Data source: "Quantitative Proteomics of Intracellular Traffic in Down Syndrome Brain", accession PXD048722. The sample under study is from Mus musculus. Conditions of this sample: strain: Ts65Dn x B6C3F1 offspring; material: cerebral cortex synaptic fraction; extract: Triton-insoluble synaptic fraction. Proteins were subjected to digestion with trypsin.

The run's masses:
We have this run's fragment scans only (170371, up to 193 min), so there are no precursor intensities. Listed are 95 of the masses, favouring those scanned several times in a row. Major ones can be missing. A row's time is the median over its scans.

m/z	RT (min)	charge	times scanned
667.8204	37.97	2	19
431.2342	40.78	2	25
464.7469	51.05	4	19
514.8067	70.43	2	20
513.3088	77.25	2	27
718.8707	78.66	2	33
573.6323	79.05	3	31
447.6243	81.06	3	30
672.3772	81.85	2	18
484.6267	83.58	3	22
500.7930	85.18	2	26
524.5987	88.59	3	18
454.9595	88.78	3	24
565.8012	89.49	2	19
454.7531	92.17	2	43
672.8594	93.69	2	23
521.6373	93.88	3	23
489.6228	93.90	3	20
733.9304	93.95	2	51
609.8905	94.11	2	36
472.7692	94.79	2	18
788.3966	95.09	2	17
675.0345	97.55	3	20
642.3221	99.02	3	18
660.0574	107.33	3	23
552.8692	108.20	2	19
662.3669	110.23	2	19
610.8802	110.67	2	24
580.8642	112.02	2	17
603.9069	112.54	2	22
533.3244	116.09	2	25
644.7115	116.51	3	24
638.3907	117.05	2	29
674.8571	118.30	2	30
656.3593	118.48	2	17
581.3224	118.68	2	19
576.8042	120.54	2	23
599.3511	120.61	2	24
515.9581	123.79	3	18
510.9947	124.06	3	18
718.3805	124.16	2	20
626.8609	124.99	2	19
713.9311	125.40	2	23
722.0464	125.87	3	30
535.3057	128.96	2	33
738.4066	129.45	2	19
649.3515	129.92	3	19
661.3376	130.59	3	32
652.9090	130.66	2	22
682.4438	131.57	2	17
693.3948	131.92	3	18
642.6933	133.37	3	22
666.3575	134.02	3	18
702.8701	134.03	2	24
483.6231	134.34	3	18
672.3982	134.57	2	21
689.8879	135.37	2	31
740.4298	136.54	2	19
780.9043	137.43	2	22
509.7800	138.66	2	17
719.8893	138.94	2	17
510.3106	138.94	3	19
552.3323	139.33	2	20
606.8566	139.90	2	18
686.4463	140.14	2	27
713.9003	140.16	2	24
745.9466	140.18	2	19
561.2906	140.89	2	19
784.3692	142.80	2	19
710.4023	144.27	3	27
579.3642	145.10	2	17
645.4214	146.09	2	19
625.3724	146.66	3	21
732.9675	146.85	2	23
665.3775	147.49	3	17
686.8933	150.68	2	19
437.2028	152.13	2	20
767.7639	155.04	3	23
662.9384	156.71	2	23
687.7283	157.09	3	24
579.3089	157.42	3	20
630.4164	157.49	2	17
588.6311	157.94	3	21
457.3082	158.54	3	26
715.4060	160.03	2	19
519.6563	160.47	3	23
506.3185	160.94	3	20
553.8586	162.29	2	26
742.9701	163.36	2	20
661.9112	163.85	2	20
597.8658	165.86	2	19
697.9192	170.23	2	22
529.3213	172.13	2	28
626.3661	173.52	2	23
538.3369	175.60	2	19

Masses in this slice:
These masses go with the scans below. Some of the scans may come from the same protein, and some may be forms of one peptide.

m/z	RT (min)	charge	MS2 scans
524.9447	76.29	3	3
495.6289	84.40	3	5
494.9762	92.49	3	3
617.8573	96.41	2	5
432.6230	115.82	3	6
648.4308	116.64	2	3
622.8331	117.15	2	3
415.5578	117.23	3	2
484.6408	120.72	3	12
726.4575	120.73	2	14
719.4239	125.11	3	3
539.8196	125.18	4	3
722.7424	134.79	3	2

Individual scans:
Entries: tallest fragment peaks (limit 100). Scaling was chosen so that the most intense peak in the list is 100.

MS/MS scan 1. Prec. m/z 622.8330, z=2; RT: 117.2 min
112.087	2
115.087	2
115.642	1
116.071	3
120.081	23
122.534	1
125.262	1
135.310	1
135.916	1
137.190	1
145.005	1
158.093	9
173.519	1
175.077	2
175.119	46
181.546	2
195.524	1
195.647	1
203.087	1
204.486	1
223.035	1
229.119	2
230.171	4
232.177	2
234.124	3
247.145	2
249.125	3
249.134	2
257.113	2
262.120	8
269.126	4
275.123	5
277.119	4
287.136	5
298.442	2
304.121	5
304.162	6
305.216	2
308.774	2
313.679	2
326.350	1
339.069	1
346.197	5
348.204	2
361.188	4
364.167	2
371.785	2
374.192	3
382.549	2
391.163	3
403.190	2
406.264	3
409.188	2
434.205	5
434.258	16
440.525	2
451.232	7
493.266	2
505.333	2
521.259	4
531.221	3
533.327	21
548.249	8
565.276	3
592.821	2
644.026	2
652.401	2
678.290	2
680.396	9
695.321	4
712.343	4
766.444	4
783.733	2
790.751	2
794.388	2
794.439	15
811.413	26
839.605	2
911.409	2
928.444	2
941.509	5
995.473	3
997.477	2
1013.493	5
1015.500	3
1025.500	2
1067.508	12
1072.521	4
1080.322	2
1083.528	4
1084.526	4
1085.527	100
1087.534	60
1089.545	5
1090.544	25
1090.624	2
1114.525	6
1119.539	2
Proposed peptide: [TMTpro]-EVFNFER, probability 0.99
Source protein: Leucine-rich repeat-containing protein 7 (Lrrc7, Q80TE7)
Assignments: y(1) 175.119, y(6) 811.413, immonium F 120.081, b(2) 533.327, b(1) 434.258, b(4) 794.439, y(1)-17 158.093, b(3) 680.396, y(4)-17 548.249, y(3) 451.232, y(2) 304.162, y(3)-17 434.205, b(5) 941.509, y(2)-17 287.136, y(5) 712.343, internal-VFN 361.188, y(5)-17 695.321, a(4) 766.444, y(4) 565.276, internal-NFE 391.163, a(1) 406.264, a(3) 652.401, cleaved tag 305.216, y(6)-17 794.388, a(2) 505.333, immonium R-17 112.087, internal-FNF 409.188

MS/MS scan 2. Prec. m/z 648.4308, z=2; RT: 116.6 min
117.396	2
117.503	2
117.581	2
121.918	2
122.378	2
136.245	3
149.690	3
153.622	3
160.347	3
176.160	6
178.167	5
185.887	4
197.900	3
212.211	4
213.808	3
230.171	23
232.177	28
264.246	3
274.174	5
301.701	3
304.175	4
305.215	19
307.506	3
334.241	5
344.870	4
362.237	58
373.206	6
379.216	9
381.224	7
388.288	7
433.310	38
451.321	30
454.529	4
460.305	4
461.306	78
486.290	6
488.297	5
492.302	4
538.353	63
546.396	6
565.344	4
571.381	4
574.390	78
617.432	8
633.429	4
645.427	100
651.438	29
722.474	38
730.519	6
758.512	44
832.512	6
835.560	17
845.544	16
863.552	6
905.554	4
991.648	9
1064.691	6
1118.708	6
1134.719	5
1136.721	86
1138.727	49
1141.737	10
Proposed peptide: [TMTpro]-GVIAISK[TMTpro], probability 0.99
Source protein: Leucine-rich repeat-containing protein 7 (Lrrc7, Q80TE7) (or a close relative)
Assignments: b(4) 645.427, b(3) 574.390, b(2) 461.306, y(2) 538.353, b(1) 362.237, b(5) 758.512, a(2) 433.310, y(4) 722.474, y(1) 451.321, y(3) 651.438, cleaved tag 305.215, y(5) 835.560, b(6) 845.544, a(4) 617.432, a(5) 730.519, a(3) 546.396, a(1) 334.241, y(3)-18 633.429

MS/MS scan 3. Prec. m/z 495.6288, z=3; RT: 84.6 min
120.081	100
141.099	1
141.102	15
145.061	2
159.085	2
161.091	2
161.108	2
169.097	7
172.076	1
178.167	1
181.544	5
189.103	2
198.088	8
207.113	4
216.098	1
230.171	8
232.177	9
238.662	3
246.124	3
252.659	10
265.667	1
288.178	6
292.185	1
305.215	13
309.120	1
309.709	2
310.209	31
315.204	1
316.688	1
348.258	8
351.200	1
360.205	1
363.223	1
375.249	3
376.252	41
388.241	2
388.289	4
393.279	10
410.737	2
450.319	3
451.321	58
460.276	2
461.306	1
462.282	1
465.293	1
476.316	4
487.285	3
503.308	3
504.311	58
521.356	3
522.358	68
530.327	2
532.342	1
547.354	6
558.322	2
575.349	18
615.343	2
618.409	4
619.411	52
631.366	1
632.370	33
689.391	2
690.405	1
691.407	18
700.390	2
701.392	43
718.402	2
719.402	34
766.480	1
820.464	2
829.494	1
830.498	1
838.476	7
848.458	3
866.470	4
Proposed peptide: [TMTpro]-AQAGSFPAK[TMTpro], probability 0.99
Source protein: Leucine-rich repeat-containing protein 7 (Lrrc7, Q80TE7)
Assignments: immonium F 120.081, y(2) 522.358, b(2) 504.311, y(1) 451.321, y(3) 619.411, b(5)-18 701.392, b(1) 376.252, b(5) 719.402, b(4) 632.370, y(3)(2+) 310.209, b(3) 575.349, a(5) 691.407, internal-PA-28 141.102, cleaved tag 305.215, internal-AGS-18 198.088, a(1) 348.258, a(6) 838.476, internal-PA 169.097, a(3) 547.354, a(2) 476.316, b(6) 866.470, b(2)-17 487.285, b(6)-18 848.458, internal-GS 145.061, b(3)-17 558.322, b(4)-17 615.343, y(4) 766.480, internal-AGS 216.098

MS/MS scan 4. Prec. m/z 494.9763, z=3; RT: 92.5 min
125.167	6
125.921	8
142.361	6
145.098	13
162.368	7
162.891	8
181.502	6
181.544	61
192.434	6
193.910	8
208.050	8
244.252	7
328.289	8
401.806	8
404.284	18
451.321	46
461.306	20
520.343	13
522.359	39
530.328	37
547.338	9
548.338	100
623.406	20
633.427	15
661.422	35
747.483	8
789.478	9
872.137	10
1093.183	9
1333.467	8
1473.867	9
Proposed peptide: [TMTpro]-VGSLQATAK[TMTpro], probability 0.99
Source protein: Leucine-rich repeat-containing protein 7 (Lrrc7, Q80TE7)
Assignments: b(3) 548.338, y(1) 451.321, y(2) 522.359, b(3)-18 530.328, b(4) 661.422, y(3) 623.406, b(2) 461.306, b(1) 404.284, a(4) 633.427, a(3) 520.343, b(5) 789.478

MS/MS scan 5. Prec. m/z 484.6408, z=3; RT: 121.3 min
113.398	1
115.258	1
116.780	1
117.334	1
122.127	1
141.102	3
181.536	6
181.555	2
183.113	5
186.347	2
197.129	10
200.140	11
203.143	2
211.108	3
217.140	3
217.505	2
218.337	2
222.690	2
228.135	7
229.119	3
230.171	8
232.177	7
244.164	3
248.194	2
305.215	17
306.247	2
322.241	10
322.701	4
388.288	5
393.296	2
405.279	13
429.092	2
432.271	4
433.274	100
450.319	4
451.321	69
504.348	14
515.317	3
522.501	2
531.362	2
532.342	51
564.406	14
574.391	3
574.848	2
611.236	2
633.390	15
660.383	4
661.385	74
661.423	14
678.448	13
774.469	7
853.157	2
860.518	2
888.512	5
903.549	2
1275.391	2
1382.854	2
Proposed peptide: [TMTpro]-QVEINLK[TMTpro], probability 0.99
Source protein: Leucine-rich repeat-containing protein 7 (Lrrc7, Q80TE7)
Assignments: b(1) 433.274, b(3) 661.385, y(1) 451.321, b(2) 532.342, cleaved tag 305.215, a(3) 633.390, a(2) 504.348, y(2) 564.406, y(3)-17 661.423, a(1) 405.279, y(3) 678.448, internal-IN-28 200.140, b(4) 774.469, internal-IN 228.135, b(5) 888.512, internal-VE 229.119, internal-VE-18 211.108, b(2)-17 515.317, y(5)-17 903.549, a(5) 860.518

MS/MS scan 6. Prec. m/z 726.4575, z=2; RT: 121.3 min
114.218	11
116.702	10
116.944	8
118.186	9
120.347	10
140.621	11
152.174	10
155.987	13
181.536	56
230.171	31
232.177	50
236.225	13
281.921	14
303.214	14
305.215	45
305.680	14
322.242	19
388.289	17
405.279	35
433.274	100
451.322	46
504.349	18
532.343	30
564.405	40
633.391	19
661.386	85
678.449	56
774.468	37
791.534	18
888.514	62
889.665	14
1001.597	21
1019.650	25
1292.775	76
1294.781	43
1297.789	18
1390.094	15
The same neutral mass as scan 5, in a different charge state and at about the same time. The peaks in common include scan 5's b(1), b(2), b(3), b(4), b(5), y(1), y(2) and y(3).
Proposed peptide: [TMTpro]-QVEINLK[TMTpro], probability 0.99
Source protein: Leucine-rich repeat-containing protein 7 (Lrrc7, Q80TE7)
Assignments: b(1) 433.274, b(3) 661.386, b(5) 888.514, y(3) 678.449, y(1) 451.322, cleaved tag 305.215, y(2) 564.405, b(4) 774.468, a(1) 405.279, b(2) 532.343, y(6) 1019.650, b(6) 1001.597, a(3) 633.391, y(4) 791.534, a(2) 504.349

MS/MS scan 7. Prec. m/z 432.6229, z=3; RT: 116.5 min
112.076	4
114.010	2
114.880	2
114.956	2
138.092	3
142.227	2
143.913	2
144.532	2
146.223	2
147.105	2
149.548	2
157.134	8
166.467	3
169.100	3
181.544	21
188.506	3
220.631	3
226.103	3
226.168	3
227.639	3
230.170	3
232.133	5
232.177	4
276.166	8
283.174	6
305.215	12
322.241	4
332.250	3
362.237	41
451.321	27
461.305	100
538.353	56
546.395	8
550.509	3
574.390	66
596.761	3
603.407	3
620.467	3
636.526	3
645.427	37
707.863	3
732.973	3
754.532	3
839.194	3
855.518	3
The same neutral mass as scan 2, at another charge and at about the same time. Shared peaks include scan 2's b(1), b(2), b(3), b(4), y(1) and y(2).
Proposed peptide: [TMTpro]-GVIAISK[TMTpro], probability 0.98
Source protein: Leucine-rich repeat-containing protein 7 (Lrrc7, Q80TE7) (or a close relative)
Assignments: b(2) 461.305, b(3) 574.390, y(2) 538.353, b(1) 362.237, b(4) 645.427, y(1) 451.321, cleaved tag 305.215, a(3) 546.395

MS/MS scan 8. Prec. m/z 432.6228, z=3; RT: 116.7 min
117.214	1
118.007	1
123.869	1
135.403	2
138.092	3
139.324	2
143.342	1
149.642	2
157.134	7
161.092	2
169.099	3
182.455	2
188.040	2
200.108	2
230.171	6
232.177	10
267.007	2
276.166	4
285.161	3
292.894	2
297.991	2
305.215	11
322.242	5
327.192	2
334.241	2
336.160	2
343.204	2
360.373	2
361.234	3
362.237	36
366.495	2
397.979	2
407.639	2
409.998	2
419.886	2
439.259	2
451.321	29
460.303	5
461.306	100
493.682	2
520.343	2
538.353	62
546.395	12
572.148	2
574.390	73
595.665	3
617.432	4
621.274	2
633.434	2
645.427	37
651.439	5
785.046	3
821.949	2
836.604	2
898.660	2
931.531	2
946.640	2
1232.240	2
Same precursor as scan 7 and at about the same time. Shared peaks include that scan's b(1), b(2), b(3), b(4), y(1) and y(2).
Proposed peptide: [TMTpro]-GVIAISK[TMTpro], probability 0.98
Source protein: Leucine-rich repeat-containing protein 7 (Lrrc7, Q80TE7) (or a close relative)
Assignments: b(2) 461.306, b(3) 574.390, y(2) 538.353, b(4) 645.427, b(1) 362.237, y(1) 451.321, a(3) 546.395, cleaved tag 305.215, y(3) 651.439, a(4) 617.432, a(1) 334.241, y(2)-18 520.343, y(3)-18 633.434

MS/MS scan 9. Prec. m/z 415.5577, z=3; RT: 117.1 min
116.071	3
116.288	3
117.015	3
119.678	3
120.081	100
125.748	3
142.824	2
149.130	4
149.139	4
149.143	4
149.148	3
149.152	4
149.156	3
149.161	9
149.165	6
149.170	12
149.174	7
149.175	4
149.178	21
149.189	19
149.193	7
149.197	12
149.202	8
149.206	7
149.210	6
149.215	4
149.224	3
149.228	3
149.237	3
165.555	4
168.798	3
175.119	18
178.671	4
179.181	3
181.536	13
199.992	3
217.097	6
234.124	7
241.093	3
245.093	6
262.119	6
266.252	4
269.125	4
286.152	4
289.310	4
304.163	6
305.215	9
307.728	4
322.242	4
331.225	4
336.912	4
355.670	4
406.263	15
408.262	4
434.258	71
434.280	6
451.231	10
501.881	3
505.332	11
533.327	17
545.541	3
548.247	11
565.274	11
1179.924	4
Same neutral mass as scan 1, in a different charge state and at about the same time. Shared peaks include scan 1's b(1), b(2), y(1), y(2), y(3) and y(4).
Proposed peptide: [TMTpro]-EVFNFER, probability 0.99
Source protein: Leucine-rich repeat-containing protein 7 (Lrrc7, Q80TE7)
Assignments: immonium F 120.081, b(1) 434.258, y(1) 175.119, b(2) 533.327, a(1) 406.263, a(2) 505.332, y(4) 565.274, y(4)-17 548.247, y(3) 451.231, cleaved tag 305.215, internal-FN-28 234.124, y(2) 304.163, internal-FN 262.119, y(2)-18 286.152

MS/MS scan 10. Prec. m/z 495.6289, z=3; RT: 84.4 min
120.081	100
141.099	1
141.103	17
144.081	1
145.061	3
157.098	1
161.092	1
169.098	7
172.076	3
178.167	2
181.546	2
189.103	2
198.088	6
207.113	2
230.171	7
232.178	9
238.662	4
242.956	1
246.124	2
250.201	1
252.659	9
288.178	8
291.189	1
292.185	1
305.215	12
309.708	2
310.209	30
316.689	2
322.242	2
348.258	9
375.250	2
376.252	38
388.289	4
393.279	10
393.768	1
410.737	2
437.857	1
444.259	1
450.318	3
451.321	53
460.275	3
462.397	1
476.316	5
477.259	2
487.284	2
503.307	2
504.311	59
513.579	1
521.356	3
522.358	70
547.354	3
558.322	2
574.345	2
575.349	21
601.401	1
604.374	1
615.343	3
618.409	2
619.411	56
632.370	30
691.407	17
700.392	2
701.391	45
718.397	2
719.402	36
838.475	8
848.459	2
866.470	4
The same precursor as scan 3 and at about the same time. Shared peaks include that scan's b(3), b(4), b(5), b(6), y(1), y(2), y(3) and y(3)(2+).
Proposed peptide: [TMTpro]-AQAGSFPAK[TMTpro], probability 0.99
Source protein: Leucine-rich repeat-containing protein 7 (Lrrc7, Q80TE7)
Assignments: immonium F 120.081, y(2) 522.358, b(2) 504.311, y(3) 619.411, y(1) 451.321, b(5)-18 701.391, b(1) 376.252, b(5) 719.402, b(4) 632.370, y(3)(2+) 310.209, b(3) 575.349, internal-PA-28 141.103, a(5) 691.407, cleaved tag 305.215, a(1) 348.258, a(6) 838.475, internal-PA 169.098, a(2) 476.316, b(6) 866.470, b(4)-17 615.343, a(3) 547.354, internal-GS 145.061, b(2)-17 487.284, b(3)-17 558.322, b(6)-18 848.459, y(3)-18 601.401, a(4) 604.374

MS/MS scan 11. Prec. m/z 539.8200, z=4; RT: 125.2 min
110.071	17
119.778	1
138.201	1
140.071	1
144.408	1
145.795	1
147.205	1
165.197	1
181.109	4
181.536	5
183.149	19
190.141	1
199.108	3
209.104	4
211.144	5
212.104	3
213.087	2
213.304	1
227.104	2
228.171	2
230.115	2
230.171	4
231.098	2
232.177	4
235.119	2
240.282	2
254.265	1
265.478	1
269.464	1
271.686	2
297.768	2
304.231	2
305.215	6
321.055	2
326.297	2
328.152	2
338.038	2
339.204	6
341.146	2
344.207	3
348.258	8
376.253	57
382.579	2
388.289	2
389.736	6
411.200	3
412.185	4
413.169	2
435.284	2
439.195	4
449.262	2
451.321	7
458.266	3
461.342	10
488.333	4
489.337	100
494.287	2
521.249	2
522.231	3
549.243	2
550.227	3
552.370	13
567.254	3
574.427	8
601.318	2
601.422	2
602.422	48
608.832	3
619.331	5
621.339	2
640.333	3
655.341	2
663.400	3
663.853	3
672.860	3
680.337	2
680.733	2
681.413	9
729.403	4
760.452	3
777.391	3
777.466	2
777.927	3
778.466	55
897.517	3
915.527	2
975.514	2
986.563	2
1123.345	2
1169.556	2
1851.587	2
Proposed peptide: [TMTpro]-ALIPLQTEAHPETK[TMTpro], probability 0.99
Source protein: Leucine-rich repeat-containing protein 7 (Lrrc7, Q80TE7)
Assignments: b(2) 489.337, b(1) 376.253, y(4) 778.466, b(3) 602.422, internal-IP-28 183.149, immonium H 110.071, y(2) 552.370, a(2) 461.342, y(3) 681.413, a(3) 574.427, a(1) 348.258, y(1) 451.321, internal-PLQ 339.204, y(4)(2+) 389.736, cleaved tag 305.215, internal-IP 211.144, internal-TEAH 439.195, internal-AH-28 181.109, internal-AH 209.104, y(10)(2+) 729.403, y(9)(2+) 672.860, internal-QT-18 212.104, y(8)(2+) 608.832, y(9)-18(2+) 663.853, y(5)(2+) 458.266, y(3)-18 663.400, y(5)-18 897.517, internal-PE-28 199.108, internal-PLQTEA 640.333, y(11)(2+) 777.927, y(4)-18 760.452, internal-PE 227.104, y(5)-18(2+) 449.262, y(6) 986.563, internal-HP 235.119, internal-TE 231.098, y(5) 915.527, internal-TE-18 213.087, internal-QT 230.115, internal-PET 328.152

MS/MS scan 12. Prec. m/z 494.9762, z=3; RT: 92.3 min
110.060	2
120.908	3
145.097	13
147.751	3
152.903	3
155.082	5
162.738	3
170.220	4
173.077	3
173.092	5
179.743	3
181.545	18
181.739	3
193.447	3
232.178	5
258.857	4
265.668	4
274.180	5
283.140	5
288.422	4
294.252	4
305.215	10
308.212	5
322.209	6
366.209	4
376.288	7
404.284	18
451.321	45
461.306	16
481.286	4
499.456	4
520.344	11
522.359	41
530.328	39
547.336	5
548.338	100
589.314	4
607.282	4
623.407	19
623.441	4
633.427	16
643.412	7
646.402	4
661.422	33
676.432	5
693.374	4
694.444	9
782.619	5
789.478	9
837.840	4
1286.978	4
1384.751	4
The same precursor as scan 4 and at about the same time. The peaks in common include scan 4's b(1), b(2), b(3), b(4), b(5), y(1), y(2) and y(3).
Proposed peptide: [TMTpro]-VGSLQATAK[TMTpro], probability 0.99
Source protein: Leucine-rich repeat-containing protein 7 (Lrrc7, Q80TE7)
Assignments: b(3) 548.338, y(1) 451.321, y(2) 522.359, b(3)-18 530.328, b(4) 661.422, y(3) 623.407, b(1) 404.284, a(4) 633.427, b(2) 461.306, internal-AT-28 145.097, a(3) 520.344, cleaved tag 305.215, y(4) 694.444, b(5) 789.478, a(1) 376.288, b(4)-18 643.412, internal-AT 173.092, internal-AT-18 155.082, y(4)-18 676.432

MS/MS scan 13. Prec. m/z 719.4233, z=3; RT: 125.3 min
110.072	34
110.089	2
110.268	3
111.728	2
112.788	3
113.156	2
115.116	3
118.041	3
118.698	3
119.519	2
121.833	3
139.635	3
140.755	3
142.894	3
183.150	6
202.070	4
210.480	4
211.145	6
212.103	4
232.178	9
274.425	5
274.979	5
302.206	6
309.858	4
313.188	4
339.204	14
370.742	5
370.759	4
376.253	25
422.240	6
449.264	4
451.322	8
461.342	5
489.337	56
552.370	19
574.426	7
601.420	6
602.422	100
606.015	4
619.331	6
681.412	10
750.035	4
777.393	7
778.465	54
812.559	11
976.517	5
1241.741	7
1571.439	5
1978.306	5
The same neutral mass as scan 11, at another charge and at about the same time. Recurring here: that scan's b(1), b(2), b(3), y(1), y(2), y(3) and y(4).
Proposed peptide: [TMTpro]-ALIPLQTEAHPETK[TMTpro], probability 0.99
Source protein: Leucine-rich repeat-containing protein 7 (Lrrc7, Q80TE7)
Assignments: b(3) 602.422, b(2) 489.337, y(4) 778.465, immonium H 110.072, b(1) 376.253, y(2) 552.370, internal-PLQ 339.204, b(5) 812.559, y(3) 681.412, y(1) 451.322, a(3) 574.426, b(9) 1241.741, internal-IP-28 183.150, internal-IP 211.145, a(2) 461.342, y(5)-18(2+) 449.264

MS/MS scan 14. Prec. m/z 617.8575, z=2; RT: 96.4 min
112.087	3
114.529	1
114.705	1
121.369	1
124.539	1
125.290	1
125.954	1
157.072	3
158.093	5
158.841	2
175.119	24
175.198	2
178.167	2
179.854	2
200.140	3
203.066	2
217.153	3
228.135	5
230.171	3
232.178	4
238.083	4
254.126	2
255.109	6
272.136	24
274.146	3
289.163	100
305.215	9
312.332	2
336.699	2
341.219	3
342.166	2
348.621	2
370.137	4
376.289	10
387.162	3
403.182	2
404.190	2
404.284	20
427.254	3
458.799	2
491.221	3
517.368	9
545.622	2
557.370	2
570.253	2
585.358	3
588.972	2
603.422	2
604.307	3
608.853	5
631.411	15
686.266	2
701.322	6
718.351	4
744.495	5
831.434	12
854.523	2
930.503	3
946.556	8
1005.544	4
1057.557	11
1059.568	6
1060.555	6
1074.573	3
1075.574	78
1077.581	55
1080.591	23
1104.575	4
Proposed peptide: [TMTpro]-VLNLSDNR, probability 0.90; alternatively [TMTpro]-VINLSDNR, probability 0.10
The sequence fits with Ile and with Leu.
Source protein: Leucine-rich repeat-containing protein 7 (Lrrc7, Q80TE7) (or a close relative)
Assignments (first sequence): y(2) 289.163, y(2)-17 272.136, y(1) 175.119, b(1) 404.284, b(3) 631.411, y(7) 831.434, a(1) 376.289, cleaved tag 305.215, b(2) 517.368, b(6) 946.556, y(6)-17 701.322, internal-LN 228.135, y(1)-17 158.093, precursor-18(2+) 608.853, b(4) 744.495, y(6) 718.351, internal-LNL 341.219, y(3)-17 387.162, y(5) 604.307, immonium R-17 112.087, y(4) 491.221, internal-LN-28 200.140, y(3) 404.190, a(3) 603.422, internal-SD 203.066

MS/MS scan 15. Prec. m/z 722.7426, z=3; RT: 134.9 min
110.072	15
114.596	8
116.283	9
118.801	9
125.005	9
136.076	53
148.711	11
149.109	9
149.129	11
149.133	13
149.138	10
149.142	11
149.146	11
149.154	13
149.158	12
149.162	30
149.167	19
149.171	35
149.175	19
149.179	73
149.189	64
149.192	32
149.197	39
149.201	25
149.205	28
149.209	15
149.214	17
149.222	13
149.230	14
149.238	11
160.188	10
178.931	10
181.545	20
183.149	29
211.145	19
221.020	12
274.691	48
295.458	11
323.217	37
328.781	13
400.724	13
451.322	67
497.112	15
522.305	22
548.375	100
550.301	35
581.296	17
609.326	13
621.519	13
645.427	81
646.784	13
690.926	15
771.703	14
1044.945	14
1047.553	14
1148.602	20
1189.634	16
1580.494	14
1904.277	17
Proposed peptide: IGELHPSLAETPLYPPK[TMTpro], probability 0.85
Source protein: Leucine-rich repeat-containing protein 7 (Lrrc7, Q80TE7)
Assignments: y(2) 548.375, y(3) 645.427, y(1) 451.322, immonium Y 136.076, y(2)(2+) 274.691, y(3)(2+) 323.217, b(5) 550.301, a(5) 522.305, b(11) 1148.602, immonium H 110.072, b(10) 1047.553

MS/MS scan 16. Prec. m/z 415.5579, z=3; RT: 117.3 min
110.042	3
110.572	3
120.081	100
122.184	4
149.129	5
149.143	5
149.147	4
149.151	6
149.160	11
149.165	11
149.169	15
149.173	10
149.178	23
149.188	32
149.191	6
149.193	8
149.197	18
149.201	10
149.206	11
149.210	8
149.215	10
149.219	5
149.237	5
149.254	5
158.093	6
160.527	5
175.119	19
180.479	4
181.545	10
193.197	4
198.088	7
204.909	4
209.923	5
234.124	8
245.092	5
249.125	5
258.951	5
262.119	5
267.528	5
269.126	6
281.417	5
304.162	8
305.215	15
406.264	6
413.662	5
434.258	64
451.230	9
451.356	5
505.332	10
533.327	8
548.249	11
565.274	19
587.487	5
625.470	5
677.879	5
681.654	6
The same neutral mass as scan 1, at another charge and at about the same time. Shared peaks include scan 1's b(1), b(2), y(1), y(2), y(3) and y(4).
Proposed peptide: [TMTpro]-EVFNFER, probability 0.99
Source protein: Leucine-rich repeat-containing protein 7 (Lrrc7, Q80TE7)
Assignments: immonium F 120.081, b(1) 434.258, y(1) 175.119, y(4) 565.274, cleaved tag 305.215, y(4)-17 548.249, a(2) 505.332, y(3) 451.230, b(2) 533.327, y(2) 304.162, internal-FN-28 234.124, a(1) 406.264, y(1)-17 158.093, internal-FN 262.119

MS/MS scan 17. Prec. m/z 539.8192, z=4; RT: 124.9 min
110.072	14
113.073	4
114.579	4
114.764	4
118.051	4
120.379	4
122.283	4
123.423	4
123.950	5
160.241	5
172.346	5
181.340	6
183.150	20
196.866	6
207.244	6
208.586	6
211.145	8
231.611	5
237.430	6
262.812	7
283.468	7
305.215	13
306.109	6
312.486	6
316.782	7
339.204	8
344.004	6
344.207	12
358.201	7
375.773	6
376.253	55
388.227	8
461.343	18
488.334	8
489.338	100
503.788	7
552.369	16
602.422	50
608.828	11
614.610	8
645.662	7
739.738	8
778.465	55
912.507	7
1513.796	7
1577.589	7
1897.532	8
The same neutral mass as scan 13, at another charge and at about the same time. Shared peaks include scan 13's b(1), b(2), b(3), y(2) and y(4).
Proposed peptide: [TMTpro]-ALIPLQTEAHPETK[TMTpro], probability 0.90
Source protein: Leucine-rich repeat-containing protein 7 (Lrrc7, Q80TE7)
Assignments: b(2) 489.338, y(4) 778.465, b(1) 376.253, b(3) 602.422, internal-IP-28 183.150, a(2) 461.343, y(2) 552.369, immonium H 110.072, cleaved tag 305.215, y(8)(2+) 608.828, internal-IP 211.145, internal-PLQ 339.204

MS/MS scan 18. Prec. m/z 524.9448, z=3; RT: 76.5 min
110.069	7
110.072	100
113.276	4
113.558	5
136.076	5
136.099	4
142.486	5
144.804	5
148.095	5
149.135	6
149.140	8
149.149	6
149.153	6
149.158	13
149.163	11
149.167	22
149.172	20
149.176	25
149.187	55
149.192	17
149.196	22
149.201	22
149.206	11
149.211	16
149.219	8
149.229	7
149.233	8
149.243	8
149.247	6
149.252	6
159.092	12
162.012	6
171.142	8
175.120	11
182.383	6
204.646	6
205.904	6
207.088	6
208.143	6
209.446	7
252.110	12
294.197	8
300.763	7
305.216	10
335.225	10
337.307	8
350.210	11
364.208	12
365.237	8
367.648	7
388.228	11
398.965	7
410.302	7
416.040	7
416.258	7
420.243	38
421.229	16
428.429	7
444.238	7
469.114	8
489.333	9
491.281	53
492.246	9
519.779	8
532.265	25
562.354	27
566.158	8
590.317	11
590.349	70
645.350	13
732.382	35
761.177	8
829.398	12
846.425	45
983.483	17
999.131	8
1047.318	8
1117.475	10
Proposed peptide: [TMTpro]-DAVHNSLWGNR, probability 0.99
Source protein: Leucine-rich repeat-containing protein 7 (Lrrc7, Q80TE7)
Assignments: immonium H 110.072, b(3) 590.349, b(2) 491.281, y(7) 846.425, b(1) 420.243, y(6) 732.382, a(3) 562.354, y(4) 532.265, y(8) 983.483, b(5)(2+) 421.229, y(5) 645.350, internal-HN 252.110, immonium W 159.092, b(4)(2+) 364.208, y(7)-17 829.398, y(1) 175.120, cleaved tag 305.216, y(8)(2+) 492.246

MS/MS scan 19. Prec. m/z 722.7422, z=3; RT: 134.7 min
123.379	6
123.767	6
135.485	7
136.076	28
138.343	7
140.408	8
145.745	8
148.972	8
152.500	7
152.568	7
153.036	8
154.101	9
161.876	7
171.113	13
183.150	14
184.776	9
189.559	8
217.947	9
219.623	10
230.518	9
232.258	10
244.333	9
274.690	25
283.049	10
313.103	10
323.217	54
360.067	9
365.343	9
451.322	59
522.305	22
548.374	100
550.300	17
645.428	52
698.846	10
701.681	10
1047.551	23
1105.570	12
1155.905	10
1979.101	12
The same precursor as scan 15 and at about the same time. The peaks in common include scan 15's b(5), b(10), y(1), y(2), y(2)(2+), y(3) and y(3)(2+).
Proposed peptide: IGELHPSLAETPLYPPK[TMTpro], probability 0.90
Source protein: Leucine-rich repeat-containing protein 7 (Lrrc7, Q80TE7)
Assignments: y(2) 548.374, y(1) 451.322, y(3)(2+) 323.217, y(3) 645.428, immonium Y 136.076, y(2)(2+) 274.690, b(10) 1047.551, a(5) 522.305, b(5) 550.300, b(2) 171.113, y(15)-17 1979.101

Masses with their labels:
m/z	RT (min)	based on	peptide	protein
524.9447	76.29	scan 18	[TMTpro]-DAVHNSLWGNR	Lrrc7
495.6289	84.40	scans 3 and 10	[TMTpro]-AQAGSFPAK[TMTpro]	Lrrc7
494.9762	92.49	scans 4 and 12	[TMTpro]-VGSLQATAK[TMTpro]	Lrrc7
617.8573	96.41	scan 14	[TMTpro]-VLNLSDNR	Lrrc7 (or a close relative)
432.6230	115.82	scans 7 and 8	[TMTpro]-GVIAISK[TMTpro]	Lrrc7 (or a close relative)
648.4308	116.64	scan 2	[TMTpro]-GVIAISK[TMTpro]	Lrrc7 (or a close relative)
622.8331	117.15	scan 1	[TMTpro]-EVFNFER	Lrrc7
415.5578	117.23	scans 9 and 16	[TMTpro]-EVFNFER	Lrrc7
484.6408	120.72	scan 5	[TMTpro]-QVEINLK[TMTpro]	Lrrc7
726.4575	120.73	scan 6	[TMTpro]-QVEINLK[TMTpro]	Lrrc7
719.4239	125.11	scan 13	[TMTpro]-ALIPLQTEAHPETK[TMTpro]	Lrrc7
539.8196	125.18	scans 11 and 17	[TMTpro]-ALIPLQTEAHPETK[TMTpro]	Lrrc7
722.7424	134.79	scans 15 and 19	IGELHPSLAETPLYPPK[TMTpro]	Lrrc7

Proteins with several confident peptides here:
- Scans 1, 2, 3, 4, 5, 6, 7, 8, 9, 10, 11, 12, 13, 14, 15, 16, 17, 18 and 19: 9 peptides of Leucine-rich repeat-containing protein 7 (Lrrc7, Q80TE7). These scans cover residues 40-46, 372-379, 405-418, 560-566, 639-655, 706-725, 921-927 and 1184-1192 of its 1490 residues. 2 of the peptides could also come from a close relative.